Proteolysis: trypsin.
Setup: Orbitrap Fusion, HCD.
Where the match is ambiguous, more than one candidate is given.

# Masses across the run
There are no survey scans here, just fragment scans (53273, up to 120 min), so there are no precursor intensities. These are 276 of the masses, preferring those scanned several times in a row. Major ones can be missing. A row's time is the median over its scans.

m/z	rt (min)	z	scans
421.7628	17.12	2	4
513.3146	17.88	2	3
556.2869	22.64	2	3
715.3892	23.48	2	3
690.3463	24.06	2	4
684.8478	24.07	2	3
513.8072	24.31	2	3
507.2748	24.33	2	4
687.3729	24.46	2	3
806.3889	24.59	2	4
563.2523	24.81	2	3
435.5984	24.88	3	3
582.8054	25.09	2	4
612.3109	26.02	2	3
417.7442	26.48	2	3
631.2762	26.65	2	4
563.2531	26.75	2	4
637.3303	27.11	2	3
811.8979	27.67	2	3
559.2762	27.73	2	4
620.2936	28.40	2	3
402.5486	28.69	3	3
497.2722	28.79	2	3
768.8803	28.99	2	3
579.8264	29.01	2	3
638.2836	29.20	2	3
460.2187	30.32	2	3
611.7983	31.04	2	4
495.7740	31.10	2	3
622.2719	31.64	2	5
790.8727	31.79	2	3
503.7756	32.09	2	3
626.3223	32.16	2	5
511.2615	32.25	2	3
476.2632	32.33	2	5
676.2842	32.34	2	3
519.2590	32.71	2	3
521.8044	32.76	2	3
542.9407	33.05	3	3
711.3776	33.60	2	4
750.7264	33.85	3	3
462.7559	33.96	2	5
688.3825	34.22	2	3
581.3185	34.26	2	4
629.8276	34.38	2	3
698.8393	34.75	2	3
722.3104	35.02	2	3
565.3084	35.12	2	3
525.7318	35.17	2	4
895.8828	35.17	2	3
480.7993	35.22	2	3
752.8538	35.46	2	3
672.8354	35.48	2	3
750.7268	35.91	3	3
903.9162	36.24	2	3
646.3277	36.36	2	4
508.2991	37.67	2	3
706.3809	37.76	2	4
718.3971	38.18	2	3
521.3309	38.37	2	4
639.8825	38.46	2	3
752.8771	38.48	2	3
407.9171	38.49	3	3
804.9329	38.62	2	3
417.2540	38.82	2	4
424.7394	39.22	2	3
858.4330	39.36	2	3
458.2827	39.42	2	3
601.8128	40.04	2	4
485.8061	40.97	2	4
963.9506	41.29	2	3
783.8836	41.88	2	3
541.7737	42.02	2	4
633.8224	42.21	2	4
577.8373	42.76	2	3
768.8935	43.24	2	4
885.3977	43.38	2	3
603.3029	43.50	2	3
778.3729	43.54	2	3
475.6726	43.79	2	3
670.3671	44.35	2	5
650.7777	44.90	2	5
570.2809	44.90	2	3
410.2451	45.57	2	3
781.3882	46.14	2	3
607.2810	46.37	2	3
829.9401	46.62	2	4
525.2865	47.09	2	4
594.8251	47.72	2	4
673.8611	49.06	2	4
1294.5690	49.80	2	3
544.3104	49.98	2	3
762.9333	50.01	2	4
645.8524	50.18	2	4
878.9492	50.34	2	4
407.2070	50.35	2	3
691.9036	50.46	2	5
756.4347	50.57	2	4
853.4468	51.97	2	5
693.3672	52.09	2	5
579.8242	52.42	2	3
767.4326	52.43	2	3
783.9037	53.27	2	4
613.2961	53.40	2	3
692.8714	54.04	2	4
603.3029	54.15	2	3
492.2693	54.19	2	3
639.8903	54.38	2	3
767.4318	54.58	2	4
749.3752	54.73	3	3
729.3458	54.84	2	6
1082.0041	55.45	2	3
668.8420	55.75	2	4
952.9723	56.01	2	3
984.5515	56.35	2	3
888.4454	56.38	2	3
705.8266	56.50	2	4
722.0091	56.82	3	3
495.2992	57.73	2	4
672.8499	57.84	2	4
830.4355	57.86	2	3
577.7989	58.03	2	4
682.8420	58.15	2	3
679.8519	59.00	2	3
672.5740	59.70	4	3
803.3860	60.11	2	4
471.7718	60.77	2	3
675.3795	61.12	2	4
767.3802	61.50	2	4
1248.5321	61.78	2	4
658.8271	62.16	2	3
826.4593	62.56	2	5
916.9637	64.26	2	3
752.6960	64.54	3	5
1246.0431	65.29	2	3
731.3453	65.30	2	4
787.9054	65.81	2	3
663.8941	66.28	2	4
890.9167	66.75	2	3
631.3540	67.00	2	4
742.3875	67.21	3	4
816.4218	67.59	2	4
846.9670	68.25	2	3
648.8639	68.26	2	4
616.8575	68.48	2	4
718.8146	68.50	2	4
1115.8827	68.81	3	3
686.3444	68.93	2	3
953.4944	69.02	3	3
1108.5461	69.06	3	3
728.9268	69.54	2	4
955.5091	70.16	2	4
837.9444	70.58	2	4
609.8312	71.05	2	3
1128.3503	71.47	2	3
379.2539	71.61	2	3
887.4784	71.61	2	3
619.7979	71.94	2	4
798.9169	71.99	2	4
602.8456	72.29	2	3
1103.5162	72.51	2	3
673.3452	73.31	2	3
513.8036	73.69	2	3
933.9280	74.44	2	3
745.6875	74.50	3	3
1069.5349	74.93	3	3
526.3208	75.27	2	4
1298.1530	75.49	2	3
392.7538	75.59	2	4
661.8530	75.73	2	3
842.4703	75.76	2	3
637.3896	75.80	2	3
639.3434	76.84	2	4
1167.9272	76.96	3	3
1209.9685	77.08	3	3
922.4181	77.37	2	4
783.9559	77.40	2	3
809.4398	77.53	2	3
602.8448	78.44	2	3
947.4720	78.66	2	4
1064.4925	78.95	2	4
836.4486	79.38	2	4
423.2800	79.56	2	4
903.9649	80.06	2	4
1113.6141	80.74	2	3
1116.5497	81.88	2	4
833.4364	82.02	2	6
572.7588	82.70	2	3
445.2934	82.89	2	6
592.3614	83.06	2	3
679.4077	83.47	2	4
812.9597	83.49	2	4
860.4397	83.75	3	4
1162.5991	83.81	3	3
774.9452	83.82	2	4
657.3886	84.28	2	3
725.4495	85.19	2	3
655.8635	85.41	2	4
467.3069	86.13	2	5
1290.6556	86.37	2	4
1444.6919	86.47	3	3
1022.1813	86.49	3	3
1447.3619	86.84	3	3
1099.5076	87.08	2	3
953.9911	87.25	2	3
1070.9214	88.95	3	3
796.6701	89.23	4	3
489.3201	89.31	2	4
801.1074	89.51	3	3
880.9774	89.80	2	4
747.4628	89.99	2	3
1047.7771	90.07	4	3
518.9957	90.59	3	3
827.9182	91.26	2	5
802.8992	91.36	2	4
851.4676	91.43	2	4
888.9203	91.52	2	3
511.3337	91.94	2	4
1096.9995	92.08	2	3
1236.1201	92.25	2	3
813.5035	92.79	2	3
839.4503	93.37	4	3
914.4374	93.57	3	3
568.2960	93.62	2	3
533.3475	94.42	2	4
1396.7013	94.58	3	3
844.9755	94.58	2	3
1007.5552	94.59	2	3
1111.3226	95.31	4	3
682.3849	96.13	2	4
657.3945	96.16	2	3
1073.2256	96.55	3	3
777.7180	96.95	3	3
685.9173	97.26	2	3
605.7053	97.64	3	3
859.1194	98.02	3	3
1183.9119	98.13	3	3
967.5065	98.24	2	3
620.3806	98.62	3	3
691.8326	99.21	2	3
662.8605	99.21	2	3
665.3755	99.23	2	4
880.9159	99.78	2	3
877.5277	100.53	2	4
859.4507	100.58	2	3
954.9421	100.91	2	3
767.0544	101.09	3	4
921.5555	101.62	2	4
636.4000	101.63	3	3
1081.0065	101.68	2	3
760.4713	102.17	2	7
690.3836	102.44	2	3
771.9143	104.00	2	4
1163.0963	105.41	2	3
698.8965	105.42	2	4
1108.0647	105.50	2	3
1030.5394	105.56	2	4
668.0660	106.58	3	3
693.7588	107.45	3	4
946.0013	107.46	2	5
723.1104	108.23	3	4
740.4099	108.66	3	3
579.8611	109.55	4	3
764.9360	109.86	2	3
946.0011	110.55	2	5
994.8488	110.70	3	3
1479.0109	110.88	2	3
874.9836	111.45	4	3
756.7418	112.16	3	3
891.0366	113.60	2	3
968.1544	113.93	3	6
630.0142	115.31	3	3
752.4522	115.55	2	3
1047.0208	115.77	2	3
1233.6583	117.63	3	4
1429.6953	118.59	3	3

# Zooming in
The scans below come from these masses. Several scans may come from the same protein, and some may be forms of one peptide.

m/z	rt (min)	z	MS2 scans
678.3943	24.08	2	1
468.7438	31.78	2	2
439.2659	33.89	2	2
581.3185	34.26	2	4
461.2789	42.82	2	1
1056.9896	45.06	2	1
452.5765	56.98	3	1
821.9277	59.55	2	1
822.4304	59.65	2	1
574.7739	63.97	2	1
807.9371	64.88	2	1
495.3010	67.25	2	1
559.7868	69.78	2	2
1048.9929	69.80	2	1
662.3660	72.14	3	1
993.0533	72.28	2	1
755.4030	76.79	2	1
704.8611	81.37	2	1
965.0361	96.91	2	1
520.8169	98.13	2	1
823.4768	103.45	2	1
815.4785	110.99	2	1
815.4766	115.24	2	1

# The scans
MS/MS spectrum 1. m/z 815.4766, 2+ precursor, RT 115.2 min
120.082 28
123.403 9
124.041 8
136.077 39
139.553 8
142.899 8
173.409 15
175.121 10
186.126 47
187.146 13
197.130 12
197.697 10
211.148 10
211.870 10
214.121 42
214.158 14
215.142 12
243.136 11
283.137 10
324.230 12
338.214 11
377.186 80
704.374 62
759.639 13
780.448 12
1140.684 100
Peak labels:
mz,ion
136.077,imm Y
186.126,a2
214.121,b2
324.230,internal LPL
377.186,b3
704.374,y6
1140.684,y10
Best match: NVYLPLLIPESLMK
Confidence: 90%

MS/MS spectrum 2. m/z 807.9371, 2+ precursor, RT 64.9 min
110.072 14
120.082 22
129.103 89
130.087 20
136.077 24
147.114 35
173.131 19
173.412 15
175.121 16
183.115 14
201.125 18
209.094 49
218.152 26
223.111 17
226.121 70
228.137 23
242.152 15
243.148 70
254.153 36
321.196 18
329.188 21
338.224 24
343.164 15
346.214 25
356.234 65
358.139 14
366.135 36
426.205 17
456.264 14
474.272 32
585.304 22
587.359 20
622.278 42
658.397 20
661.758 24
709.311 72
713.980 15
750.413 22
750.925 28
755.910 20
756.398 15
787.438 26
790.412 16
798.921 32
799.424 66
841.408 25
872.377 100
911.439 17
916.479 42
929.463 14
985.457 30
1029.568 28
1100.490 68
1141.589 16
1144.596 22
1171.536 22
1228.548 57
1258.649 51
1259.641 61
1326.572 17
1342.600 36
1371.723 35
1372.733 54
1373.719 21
Peak labels:
mz,ion
129.103,y1-H2O
130.087,y1-NH3
147.114,y1
201.125,y2-NH3
218.152,y2
226.121,b2-NH3
243.148,b2
329.188,y3-NH3
338.224,b3-H2O
343.164,internal LND
346.214,y3
356.234,b3
456.264,y4-H2O
474.272,y4
585.304,b5
587.359,y5
658.397,y6
750.413,y13 2+
787.438,y7
798.921,precursor-NH3 2+
799.424,precursor-NH3 2+ 13C
916.479,y8
1029.568,y9
1144.596,y10
1258.649,y11
1371.723,y12
1372.733,y12 13C
Best match: NKLNDLEEALQQAK selected as M+1
Confidence: 90%

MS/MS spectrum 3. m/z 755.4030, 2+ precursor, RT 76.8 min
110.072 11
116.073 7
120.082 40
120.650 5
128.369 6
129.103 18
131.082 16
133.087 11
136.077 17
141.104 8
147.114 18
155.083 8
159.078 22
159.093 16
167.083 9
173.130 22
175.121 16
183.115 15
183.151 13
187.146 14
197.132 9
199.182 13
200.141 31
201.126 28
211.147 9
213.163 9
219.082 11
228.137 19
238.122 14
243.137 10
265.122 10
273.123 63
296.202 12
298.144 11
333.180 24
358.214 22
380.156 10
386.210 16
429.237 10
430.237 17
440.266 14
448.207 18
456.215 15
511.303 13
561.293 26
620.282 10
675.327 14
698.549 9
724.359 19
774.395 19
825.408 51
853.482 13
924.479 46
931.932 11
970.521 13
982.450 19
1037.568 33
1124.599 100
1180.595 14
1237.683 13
Peak labels:
mz,ion
129.103,y1-H2O
131.082,a2
136.077,imm Y
147.114,y1
159.078,b2
173.130,internal IS-CO
183.115,internal IS-H2O
200.141,internal NI-CO
201.126,internal IS
213.163,internal LV
228.137,internal NI
265.122,internal TY
273.123,b3
333.180,y3
358.214,a4
386.210,b4
448.207,y4
456.215,b5-NH3
561.293,y5
724.359,y6
825.408,y7
924.479,y8
1037.568,y9
1124.599,y10
1237.683,y11
Best match: SANISLVTYLDGEK
Confidence: 99%

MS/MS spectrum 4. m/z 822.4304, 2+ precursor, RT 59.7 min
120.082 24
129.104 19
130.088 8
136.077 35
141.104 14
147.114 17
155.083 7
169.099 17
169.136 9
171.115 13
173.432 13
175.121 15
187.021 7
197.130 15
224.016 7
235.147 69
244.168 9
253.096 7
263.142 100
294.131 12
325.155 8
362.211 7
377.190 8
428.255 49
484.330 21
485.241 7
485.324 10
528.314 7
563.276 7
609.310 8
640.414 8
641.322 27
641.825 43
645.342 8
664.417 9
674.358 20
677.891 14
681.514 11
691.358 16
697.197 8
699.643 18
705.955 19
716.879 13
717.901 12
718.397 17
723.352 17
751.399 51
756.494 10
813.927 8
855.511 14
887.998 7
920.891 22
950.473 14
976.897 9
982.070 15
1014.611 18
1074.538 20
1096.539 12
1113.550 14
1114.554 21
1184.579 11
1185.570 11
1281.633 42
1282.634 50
Peak labels:
mz,ion
120.082,imm F
129.104,y1-H2O
130.088,y1-NH3
136.077,imm Y
147.114,y1
235.147,a2
263.142,b2
362.211,b3
609.310,y5
641.322,y11 2+
641.825,y11 2+ 13C
723.352,y6
950.473,y8
1113.550,y9
1114.554,y9 13C
1184.579,y10
1281.633,y11
1282.634,y11 13C
Best match: VYVPAYNLNSNNFK selected as M+1
Confidence: 99%

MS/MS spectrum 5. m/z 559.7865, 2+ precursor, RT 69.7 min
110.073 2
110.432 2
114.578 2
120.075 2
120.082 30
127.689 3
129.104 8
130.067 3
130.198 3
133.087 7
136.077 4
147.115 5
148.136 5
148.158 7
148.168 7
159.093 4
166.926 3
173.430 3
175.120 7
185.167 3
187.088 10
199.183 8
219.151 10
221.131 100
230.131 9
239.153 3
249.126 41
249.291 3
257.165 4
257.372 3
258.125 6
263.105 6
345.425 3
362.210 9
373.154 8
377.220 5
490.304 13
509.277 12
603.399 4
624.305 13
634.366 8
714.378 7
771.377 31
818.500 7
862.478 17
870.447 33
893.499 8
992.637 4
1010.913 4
Peak labels:
mz,ion
120.082,imm F
129.104,y1-H2O
147.115,y1
221.131,a2
249.126,b2
257.165,y2-H2O
263.105,internal FD
362.210,y3
509.277,y4
624.305,y5
771.377,y6
870.447,y7
Best match: TFVFDFSQK
Confidence: 99%

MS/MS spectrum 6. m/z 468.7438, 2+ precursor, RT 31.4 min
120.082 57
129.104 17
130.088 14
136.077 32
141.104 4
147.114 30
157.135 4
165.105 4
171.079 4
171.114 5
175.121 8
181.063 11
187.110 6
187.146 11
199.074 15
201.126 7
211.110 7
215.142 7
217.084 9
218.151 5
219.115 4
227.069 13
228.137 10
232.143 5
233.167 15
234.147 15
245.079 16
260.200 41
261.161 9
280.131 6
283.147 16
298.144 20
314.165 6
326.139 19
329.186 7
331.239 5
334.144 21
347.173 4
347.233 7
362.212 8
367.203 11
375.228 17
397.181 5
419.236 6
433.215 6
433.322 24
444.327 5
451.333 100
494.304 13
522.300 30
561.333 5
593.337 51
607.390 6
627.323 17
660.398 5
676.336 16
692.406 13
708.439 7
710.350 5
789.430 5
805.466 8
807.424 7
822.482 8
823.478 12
Peak labels:
mz,ion
120.082,imm F
129.104,y1-H2O
130.088,y1-NH3
147.114,y1
217.084,a2
227.069,b2-H2O
245.079,b2
260.200,y2
326.139,b3-H2O
334.144,internal AFD
375.228,y3
433.215,internal DVAF
522.300,y4
593.337,y5
692.406,y6
789.430,y7-H2O
Best match: EDVAFDIK
Confidence: 99%

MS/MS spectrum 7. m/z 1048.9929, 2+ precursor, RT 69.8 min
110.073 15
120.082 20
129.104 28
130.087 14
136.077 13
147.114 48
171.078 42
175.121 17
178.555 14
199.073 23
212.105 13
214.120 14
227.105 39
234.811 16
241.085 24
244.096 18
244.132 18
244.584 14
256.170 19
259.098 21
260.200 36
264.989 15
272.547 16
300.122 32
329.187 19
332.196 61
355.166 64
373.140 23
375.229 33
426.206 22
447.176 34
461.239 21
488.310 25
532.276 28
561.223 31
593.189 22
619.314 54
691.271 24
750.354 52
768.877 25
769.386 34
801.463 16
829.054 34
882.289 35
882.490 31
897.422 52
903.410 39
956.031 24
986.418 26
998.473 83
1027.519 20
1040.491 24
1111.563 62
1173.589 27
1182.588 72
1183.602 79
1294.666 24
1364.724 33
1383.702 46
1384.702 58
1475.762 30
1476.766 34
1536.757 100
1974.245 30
Peak labels:
mz,ion
120.082,imm F
129.104,y1-H2O
130.087,y1-NH3
147.114,y1
171.078,b2-H2O
212.105,internal NP
227.105,internal PE
244.096,internal EN
300.122,b3-H2O
332.196,y3
355.166,internal PEQ
373.140,internal EEN
426.206,internal PEQA
447.176,b4
461.239,y4
532.276,y5
561.223,b5
619.314,y6
750.354,y7
768.877,y14 2+
769.386,y14 2+ 13C
897.422,y8
986.418,b9
998.473,y9
1111.563,y10
1182.588,y11
1536.757,y14
Best match: TSEENPEQALTFMSAEGQK
Confidence: 99%

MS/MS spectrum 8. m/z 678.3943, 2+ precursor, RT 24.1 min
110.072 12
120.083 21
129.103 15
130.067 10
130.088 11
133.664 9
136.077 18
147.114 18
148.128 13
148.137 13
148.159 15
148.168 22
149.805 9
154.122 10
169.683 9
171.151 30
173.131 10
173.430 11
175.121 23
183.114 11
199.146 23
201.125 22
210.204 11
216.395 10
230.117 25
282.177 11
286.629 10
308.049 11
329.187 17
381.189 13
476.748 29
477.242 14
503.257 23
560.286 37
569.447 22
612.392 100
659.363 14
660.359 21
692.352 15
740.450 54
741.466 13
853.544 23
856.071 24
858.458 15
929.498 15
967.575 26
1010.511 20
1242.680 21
Peak labels:
mz,ion
173.131,a2
175.121,y1
183.114,b2-H2O
201.125,b2
329.187,internal TNL
503.257,b5
612.392,y5
740.450,y6
853.544,y7
967.575,y8
1242.680,y11
Best match: ISSTNLQPIINR
Confidence: 99%

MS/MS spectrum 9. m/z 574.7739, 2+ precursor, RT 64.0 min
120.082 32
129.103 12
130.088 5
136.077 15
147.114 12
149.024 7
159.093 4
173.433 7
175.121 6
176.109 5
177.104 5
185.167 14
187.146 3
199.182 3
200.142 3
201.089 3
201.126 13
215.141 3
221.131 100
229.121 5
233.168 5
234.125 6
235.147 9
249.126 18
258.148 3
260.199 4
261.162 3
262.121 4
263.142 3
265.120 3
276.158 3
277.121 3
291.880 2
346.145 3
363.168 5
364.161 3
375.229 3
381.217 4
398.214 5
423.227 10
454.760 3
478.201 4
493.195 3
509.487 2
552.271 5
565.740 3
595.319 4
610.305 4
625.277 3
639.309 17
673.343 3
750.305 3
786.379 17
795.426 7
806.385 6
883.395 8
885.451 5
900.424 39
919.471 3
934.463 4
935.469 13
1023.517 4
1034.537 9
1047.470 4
Peak labels:
mz,ion
120.082,imm F
129.103,y1-H2O
130.088,y1-NH3
147.114,y1
221.131,a2
234.125,internal FN-CO
249.126,b2
258.148,y2-H2O
262.121,internal FN
276.158,y2
277.121,internal EF
346.145,b3-NH3
363.168,b3
423.227,y3
478.201,internal NFSE
493.195,internal SEFE
552.271,y4
639.309,y5
786.379,y6
883.395,y7-NH3
900.424,y7
1047.470,y8
Best match: TFNFSEFEK
Confidence: 99%

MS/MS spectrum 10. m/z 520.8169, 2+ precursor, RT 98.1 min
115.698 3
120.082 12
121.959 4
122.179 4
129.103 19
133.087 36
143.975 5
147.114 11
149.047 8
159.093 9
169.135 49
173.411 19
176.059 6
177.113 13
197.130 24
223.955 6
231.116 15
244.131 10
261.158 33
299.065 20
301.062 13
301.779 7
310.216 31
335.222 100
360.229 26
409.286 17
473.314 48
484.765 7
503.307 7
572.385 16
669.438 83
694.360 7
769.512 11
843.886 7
Peak labels:
mz,ion
120.082,imm F
129.103,y1-H2O
147.114,y1
169.135,internal PV-CO
197.130,internal PV
231.116,a2
244.131,y2-NH3
261.158,y2
310.216,internal LPV
335.222,y6 2+
360.229,y3
409.286,internal PVLV
473.314,y4
572.385,y5
669.438,y6
Best match: (-17.03)-QFLPVLVNK
Confidence: 99%

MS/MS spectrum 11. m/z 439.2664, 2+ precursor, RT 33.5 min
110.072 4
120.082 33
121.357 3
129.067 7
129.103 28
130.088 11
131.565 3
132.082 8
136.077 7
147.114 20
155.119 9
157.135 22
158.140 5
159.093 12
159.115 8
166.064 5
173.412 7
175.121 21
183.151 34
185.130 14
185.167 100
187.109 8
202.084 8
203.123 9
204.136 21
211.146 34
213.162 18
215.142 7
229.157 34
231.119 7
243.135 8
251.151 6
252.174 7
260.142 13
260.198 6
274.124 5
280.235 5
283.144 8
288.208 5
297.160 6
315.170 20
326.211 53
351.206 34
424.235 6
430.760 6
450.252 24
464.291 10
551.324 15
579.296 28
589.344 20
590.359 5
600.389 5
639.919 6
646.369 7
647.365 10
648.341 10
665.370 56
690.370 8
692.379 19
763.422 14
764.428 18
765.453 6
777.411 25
Peak labels:
mz,ion
120.082,imm F
129.103,y1-H2O
130.088,y1-NH3
147.114,y1
185.167,a2
187.109,y2-NH3
204.136,y2
213.162,b2
297.160,internal NSL-H2O
315.170,internal NSL
351.206,y3
464.291,y4
551.324,y5
648.341,y6-NH3
665.370,y6
Best match: LVNSLFGK
Confidence: 99%

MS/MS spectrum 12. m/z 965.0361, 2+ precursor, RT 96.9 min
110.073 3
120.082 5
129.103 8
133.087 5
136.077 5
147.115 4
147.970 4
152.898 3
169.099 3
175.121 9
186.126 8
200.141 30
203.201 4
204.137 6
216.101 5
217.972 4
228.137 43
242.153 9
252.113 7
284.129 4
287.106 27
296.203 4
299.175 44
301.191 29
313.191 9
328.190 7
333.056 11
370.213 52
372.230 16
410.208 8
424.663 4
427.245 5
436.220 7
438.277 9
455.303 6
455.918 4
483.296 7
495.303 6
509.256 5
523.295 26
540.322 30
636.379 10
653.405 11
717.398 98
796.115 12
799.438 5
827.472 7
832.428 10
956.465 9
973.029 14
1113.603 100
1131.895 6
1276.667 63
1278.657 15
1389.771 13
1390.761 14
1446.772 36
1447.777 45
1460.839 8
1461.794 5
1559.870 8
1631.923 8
Peak labels:
mz,ion
136.077,imm Y
169.099,internal PA
175.121,y1
200.141,a2
228.137,b2
242.153,internal ALG
299.175,b3
313.191,internal AALG
370.213,b4
436.220,y4
455.303,a5
483.296,b5
523.295,b6-NH3
540.322,b6
636.379,b7-NH3
653.405,b7
717.398,y7
799.438,b8-NH3
832.428,y8
1113.603,y11
1276.667,y12
1446.772,y14
1447.777,y14 13C
1559.870,y15
Best match: NIAALGIYPAIDPLASSSR
Confidence: 99%

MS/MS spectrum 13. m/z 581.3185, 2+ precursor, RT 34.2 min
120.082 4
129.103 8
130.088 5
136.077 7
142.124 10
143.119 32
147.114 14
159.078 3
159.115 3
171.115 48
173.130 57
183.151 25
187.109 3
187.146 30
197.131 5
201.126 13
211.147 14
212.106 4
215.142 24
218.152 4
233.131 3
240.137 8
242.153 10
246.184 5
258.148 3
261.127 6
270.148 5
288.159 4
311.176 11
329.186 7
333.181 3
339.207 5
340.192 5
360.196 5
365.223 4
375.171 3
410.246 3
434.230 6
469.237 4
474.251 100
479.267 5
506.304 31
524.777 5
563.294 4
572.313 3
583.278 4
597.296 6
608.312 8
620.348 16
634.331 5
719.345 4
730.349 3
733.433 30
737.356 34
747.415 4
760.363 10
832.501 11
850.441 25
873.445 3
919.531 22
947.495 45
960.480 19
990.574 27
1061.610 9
Peak labels:
mz,ion
120.082,imm F
129.103,y1-H2O
130.088,y1-NH3
147.114,y1
187.146,a2
197.131,b2-H2O
201.126,y2-NH3
215.142,b2
218.152,y2
340.192,internal PLE
365.223,y3
469.237,internal PLEE
474.251,y8 2+
479.267,y4
524.777,y9 2+
572.313,precursor-H2O 2+
583.278,internal PLEEN
608.312,y5
719.345,y6-H2O
730.349,internal PLEENF
737.356,y6
850.441,y7
947.495,y8
Best match: ITPLEENFAK
Confidence: 99%
Further peaks fit a co-eluting peptide: VAASVLNPYVK (2+), giving b2 171.115, b3 242.153, y2 246.184, b4 329.186, y4 506.304, y5 620.348, y6 733.433, y7 832.501, y8 919.531, y9 990.574, y10 1061.610

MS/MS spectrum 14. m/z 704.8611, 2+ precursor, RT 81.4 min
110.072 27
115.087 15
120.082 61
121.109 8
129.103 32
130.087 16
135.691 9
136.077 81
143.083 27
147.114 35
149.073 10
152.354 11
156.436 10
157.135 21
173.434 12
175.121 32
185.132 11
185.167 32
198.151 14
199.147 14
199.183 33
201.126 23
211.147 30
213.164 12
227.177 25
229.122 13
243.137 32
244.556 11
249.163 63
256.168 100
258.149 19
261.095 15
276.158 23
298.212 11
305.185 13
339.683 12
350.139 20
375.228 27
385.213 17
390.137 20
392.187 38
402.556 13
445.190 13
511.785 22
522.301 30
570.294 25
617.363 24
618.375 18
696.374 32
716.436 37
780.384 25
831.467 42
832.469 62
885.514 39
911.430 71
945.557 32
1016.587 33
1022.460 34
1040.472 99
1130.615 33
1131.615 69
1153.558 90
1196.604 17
Peak labels:
mz,ion
115.087,a2
120.082,imm F
129.103,y1-H2O
130.087,y1-NH3
143.083,b2
147.114,y1
256.168,b3
258.149,y2-H2O
276.158,y2
375.228,y3
390.137,internal EME
522.301,y4
780.384,y6
911.430,y7
1022.460,y8-H2O
1040.472,y8
1153.558,y9
Best match: AAILEMEEFVEK
Confidence: 99%

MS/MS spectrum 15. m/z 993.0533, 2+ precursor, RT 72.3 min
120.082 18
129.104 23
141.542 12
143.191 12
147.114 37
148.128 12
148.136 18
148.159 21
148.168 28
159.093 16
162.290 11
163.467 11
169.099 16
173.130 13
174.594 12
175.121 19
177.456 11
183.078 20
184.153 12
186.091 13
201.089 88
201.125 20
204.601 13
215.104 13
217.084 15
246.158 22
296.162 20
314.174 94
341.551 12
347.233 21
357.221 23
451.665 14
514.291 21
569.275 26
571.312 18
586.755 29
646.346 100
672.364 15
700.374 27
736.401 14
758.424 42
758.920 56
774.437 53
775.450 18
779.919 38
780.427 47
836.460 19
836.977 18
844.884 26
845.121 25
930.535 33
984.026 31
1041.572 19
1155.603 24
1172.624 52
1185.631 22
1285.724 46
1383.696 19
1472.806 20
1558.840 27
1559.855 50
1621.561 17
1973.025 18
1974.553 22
Peak labels:
mz,ion
129.104,y1-H2O
147.114,y1
159.093,imm W
173.130,internal IS-CO
183.078,b2-H2O
186.091,internal QG
201.089,b2
201.125,internal IS
217.084,internal DT
296.162,b3-H2O
314.174,b3
347.233,y3
514.291,b5
646.346,y6
700.374,b6
736.401,y13 2+
774.437,y7
779.919,y14 2+
780.427,y14 2+ 13C
836.460,y15 2+
930.535,y9
1041.572,y10-NH3
1155.603,y11-NH3
1285.724,y12
1558.840,y14
Best match: EAIISWLNQGVKPSDTVK
Confidence: 99%

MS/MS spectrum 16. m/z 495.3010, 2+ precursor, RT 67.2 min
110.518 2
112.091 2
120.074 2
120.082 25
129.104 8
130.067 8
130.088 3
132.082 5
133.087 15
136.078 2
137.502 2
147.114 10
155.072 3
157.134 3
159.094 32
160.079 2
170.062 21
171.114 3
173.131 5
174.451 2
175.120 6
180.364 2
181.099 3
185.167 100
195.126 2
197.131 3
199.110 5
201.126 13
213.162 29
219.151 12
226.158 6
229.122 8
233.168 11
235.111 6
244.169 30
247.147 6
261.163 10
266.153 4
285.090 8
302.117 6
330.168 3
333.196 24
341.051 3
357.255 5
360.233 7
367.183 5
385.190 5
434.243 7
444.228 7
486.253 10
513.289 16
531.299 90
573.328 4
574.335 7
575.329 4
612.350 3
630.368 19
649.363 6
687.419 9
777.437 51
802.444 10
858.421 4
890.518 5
Peak labels:
mz,ion
120.082,imm F
129.104,y1-H2O
130.088,y1-NH3
147.114,y1
159.094,imm W
171.114,internal PT-CO
181.099,internal PT-H2O
185.167,a2
197.131,internal VP
199.110,internal PT
213.162,b2
219.151,internal FV-CO
233.168,internal IF-CO
247.147,internal FV
261.163,internal IF
266.153,y4 2+
333.196,y2
360.233,b3
367.183,internal PTW-H2O
385.190,internal PTW
434.243,y3
513.289,y4-H2O
531.299,y4
612.350,y5-H2O
630.368,y5
777.437,y6
890.518,y7
Best match: VIFVPTWK
Confidence: 99%

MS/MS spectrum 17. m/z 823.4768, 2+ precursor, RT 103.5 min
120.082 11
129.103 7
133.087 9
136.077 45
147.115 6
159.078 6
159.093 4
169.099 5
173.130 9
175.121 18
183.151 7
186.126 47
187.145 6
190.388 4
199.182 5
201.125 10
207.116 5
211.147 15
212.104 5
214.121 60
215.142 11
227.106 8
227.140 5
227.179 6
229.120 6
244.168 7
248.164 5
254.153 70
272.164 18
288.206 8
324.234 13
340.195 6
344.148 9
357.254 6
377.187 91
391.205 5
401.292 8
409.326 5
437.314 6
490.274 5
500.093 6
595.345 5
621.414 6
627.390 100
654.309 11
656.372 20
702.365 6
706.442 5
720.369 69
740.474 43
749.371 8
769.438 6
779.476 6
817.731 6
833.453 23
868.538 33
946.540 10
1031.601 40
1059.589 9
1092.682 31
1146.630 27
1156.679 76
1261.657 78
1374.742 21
Against scan 1, this peptide measures about 16.00 Da heavier. The peaks in common include that scan's b2 and b3. Moved by the same mass: that scan's y6 to 720.369, y10 to 1156.679.
Peak labels:
mz,ion
129.103,y1-H2O
136.077,imm Y
147.115,y1
186.126,a2
214.121,b2
324.234,internal LPL
377.187,b3
490.274,b4
656.372,y6-CH4SO
720.369,y6
833.453,y7
946.540,y8
1092.682,y10-CH4SO
1156.679,y10
Best match: NVYLPLLIPESLM(+15.99)K
Confidence: 99%

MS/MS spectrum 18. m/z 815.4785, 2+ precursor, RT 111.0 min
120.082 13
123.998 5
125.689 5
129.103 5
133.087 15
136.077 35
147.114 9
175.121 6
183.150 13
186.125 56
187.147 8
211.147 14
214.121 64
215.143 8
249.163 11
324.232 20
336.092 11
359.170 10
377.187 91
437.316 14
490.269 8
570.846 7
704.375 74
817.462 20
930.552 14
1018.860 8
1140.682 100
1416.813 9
Same precursor as scan 1, but 4 min earlier. The peaks in common include that scan's b2, b3, y6 and y10.
Peak labels:
mz,ion
129.103,y1-H2O
136.077,imm Y
147.114,y1
183.150,internal LP-CO
186.125,a2
211.147,internal LP
214.121,b2
324.232,internal LPL
377.187,b3
437.316,internal LPLL
490.269,b4
570.846,y10 2+
704.375,y6
817.462,y7
930.552,y8
1140.682,y10
Best match: NVYLPLLIPESLMK
Confidence: 90%

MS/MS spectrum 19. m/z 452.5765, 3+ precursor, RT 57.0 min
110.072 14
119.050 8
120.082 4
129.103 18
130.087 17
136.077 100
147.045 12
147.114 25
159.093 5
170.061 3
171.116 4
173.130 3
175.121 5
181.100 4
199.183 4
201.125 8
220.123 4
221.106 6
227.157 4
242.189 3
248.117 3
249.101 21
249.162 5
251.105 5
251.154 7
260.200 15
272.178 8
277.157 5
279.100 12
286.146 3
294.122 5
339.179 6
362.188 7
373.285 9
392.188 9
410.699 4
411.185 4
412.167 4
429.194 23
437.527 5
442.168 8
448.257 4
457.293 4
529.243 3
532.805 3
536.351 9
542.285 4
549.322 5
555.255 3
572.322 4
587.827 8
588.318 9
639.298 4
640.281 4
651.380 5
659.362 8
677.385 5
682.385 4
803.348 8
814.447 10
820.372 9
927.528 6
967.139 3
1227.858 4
Peak labels:
mz,ion
110.072,imm H
129.103,y1-H2O
130.087,y1-NH3
136.077,imm Y
147.114,y1
242.189,y2-H2O
249.162,internal IY-CO
251.105,internal YD-CO
251.154,internal HI
260.200,y2
277.157,internal IY
279.100,internal YD
373.285,y3
392.188,internal IYD
411.185,b3-H2O
412.167,b3-NH3
429.194,b3
442.168,internal YDY
529.243,internal HIYD
532.805,y8 2+
536.351,y4
542.285,b4
555.255,internal IYDY
587.827,y9-H2O 2+
588.318,y9-NH3 2+
651.380,y5
803.348,b6-NH3
814.447,y6
820.372,b6
927.528,y7
Best match: YQHIYDYLIK
Confidence: 99%

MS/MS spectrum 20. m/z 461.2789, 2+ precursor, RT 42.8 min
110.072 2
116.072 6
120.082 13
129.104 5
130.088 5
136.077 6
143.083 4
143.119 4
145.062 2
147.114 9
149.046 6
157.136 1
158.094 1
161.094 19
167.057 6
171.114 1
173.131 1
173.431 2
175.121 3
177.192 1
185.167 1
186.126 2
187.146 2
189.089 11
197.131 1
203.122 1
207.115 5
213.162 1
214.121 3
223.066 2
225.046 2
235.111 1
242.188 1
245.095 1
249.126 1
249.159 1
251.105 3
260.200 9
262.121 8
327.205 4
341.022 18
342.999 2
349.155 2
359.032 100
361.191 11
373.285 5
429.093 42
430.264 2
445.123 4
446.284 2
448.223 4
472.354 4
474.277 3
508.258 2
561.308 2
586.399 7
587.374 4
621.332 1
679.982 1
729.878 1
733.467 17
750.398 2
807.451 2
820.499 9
Peak labels:
mz,ion
120.082,imm F
129.104,y1-H2O
130.088,y1-NH3
147.114,y1
161.094,a2
189.089,b2
242.188,y2-H2O
260.200,y2
327.205,internal NVI
349.155,internal SFN
361.191,internal FNV
373.285,y3
448.223,internal SFNV
472.354,y4
474.277,internal FNVI
586.399,y5
733.467,y6
820.499,y7
Best match: TSFNVILK
Confidence: 99%

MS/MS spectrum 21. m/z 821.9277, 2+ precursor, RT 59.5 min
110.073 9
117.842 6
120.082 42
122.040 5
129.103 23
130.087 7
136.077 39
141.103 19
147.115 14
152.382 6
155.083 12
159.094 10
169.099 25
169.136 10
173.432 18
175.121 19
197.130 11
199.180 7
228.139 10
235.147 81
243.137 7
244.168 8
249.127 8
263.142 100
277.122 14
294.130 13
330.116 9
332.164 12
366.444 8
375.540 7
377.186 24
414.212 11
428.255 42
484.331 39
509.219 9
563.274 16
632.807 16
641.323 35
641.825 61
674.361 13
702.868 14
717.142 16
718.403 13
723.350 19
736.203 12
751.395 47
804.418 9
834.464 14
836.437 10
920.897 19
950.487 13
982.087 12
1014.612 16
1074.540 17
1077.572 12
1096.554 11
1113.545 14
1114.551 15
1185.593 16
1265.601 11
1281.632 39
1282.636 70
Peak labels:
mz,ion
120.082,imm F
129.103,y1-H2O
130.087,y1-NH3
136.077,imm Y
147.115,y1
235.147,a2
263.142,b2
332.164,internal PAY
632.807,y11-NH3 2+
641.323,y11 2+
723.350,y6
836.437,y7
950.487,y8
1113.545,y9
1114.551,y9 13C
1281.632,y11
Best match: VYVPAYNLNSNNFK
Confidence: 99%

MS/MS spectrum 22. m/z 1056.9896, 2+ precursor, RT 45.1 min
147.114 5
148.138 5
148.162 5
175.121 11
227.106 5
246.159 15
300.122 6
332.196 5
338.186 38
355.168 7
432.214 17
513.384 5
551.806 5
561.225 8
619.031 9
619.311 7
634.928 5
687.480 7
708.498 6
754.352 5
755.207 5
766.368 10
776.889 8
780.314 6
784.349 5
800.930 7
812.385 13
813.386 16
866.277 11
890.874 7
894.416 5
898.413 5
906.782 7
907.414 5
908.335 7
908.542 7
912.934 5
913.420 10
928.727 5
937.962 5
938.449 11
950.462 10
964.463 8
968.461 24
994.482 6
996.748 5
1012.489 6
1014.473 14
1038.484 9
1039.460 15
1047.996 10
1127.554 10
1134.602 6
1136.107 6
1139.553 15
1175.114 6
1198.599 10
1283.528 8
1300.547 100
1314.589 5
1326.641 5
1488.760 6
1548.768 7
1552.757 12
Against scan 7, this peptide measures about 15.99 Da heavier. Recurring here: that scan's b5, y1, y3 and y6. Shifted by that mass: scan 7's y8 to 913.420, y9 to 1014.473, y10 to 1127.554, y11 to 1198.599, y14 to 1552.757.
Peak labels:
mz,ion
147.114,y1
300.122,b3-H2O
332.196,y3
561.225,b5
619.311,y6
776.889,y14 2+
898.413,y16 2+
913.420,y8
1014.473,y9
1047.996,precursor-H2O 2+
1127.554,y10
1198.599,y11
1326.641,y12
1488.760,y14-CH4SO
1552.757,y14
Best match: TSEENPEQALTFM(+15.99)SAEGQK
Confidence: 99%

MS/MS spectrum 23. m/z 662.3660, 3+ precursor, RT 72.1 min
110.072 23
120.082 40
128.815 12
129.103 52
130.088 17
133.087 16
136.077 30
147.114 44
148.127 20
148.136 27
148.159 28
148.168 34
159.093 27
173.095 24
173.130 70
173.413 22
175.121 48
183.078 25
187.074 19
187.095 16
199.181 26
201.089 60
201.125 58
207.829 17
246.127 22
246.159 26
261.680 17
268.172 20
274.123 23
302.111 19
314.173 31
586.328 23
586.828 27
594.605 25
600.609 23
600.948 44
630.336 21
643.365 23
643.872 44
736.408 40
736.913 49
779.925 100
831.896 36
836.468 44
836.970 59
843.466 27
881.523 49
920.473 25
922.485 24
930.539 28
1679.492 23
Same neutral mass as scan 15, at another charge and at about the same time. Shared peaks include scan 15's b2, b3, y1, y9, y13 2+, y14 2+ and y15 2+.
Peak labels:
mz,ion
129.103,y1-H2O
130.088,y1-NH3
147.114,y1
159.093,imm W
173.095,a2
183.078,b2-H2O
201.089,b2
314.173,b3
586.828,y11 2+
643.365,y12 2+
736.408,y13 2+
736.913,y13 2+ 13C
779.925,y14 2+
836.468,y15 2+
836.970,y15 2+ 13C
930.539,y9
Best match: EAIISWLNQGVKPSDTVK
Confidence: 90%

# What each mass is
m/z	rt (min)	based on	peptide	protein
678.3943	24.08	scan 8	ISSTNLQPIINR	-
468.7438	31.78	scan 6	EDVAFDIK	-
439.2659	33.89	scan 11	LVNSLFGK	-
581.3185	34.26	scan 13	ITPLEENFAK	-
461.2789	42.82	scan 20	TSFNVILK	-
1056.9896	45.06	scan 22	TSEENPEQALTFM(+15.99)SAEGQK	-
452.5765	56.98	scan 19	YQHIYDYLIK	-
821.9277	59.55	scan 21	VYVPAYNLNSNNFK	-
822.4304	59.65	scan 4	VYVPAYNLNSNNFK selected as M+1	-
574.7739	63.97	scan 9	TFNFSEFEK	-
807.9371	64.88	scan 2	NKLNDLEEALQQAK selected as M+1	KRT2 (or a close relative)
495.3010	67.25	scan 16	VIFVPTWK	-
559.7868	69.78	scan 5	TFVFDFSQK	-
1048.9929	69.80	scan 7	TSEENPEQALTFMSAEGQK	-
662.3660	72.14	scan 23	EAIISWLNQGVKPSDTVK	-
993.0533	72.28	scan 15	EAIISWLNQGVKPSDTVK	-
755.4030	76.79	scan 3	SANISLVTYLDGEK	-
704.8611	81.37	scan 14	AAILEMEEFVEK	-
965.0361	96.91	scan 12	NIAALGIYPAIDPLASSSR	-
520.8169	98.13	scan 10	(-17.03)-QFLPVLVNK	-
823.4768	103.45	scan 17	NVYLPLLIPESLM(+15.99)K	-
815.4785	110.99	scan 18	NVYLPLLIPESLMK	-
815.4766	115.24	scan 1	NVYLPLLIPESLMK	-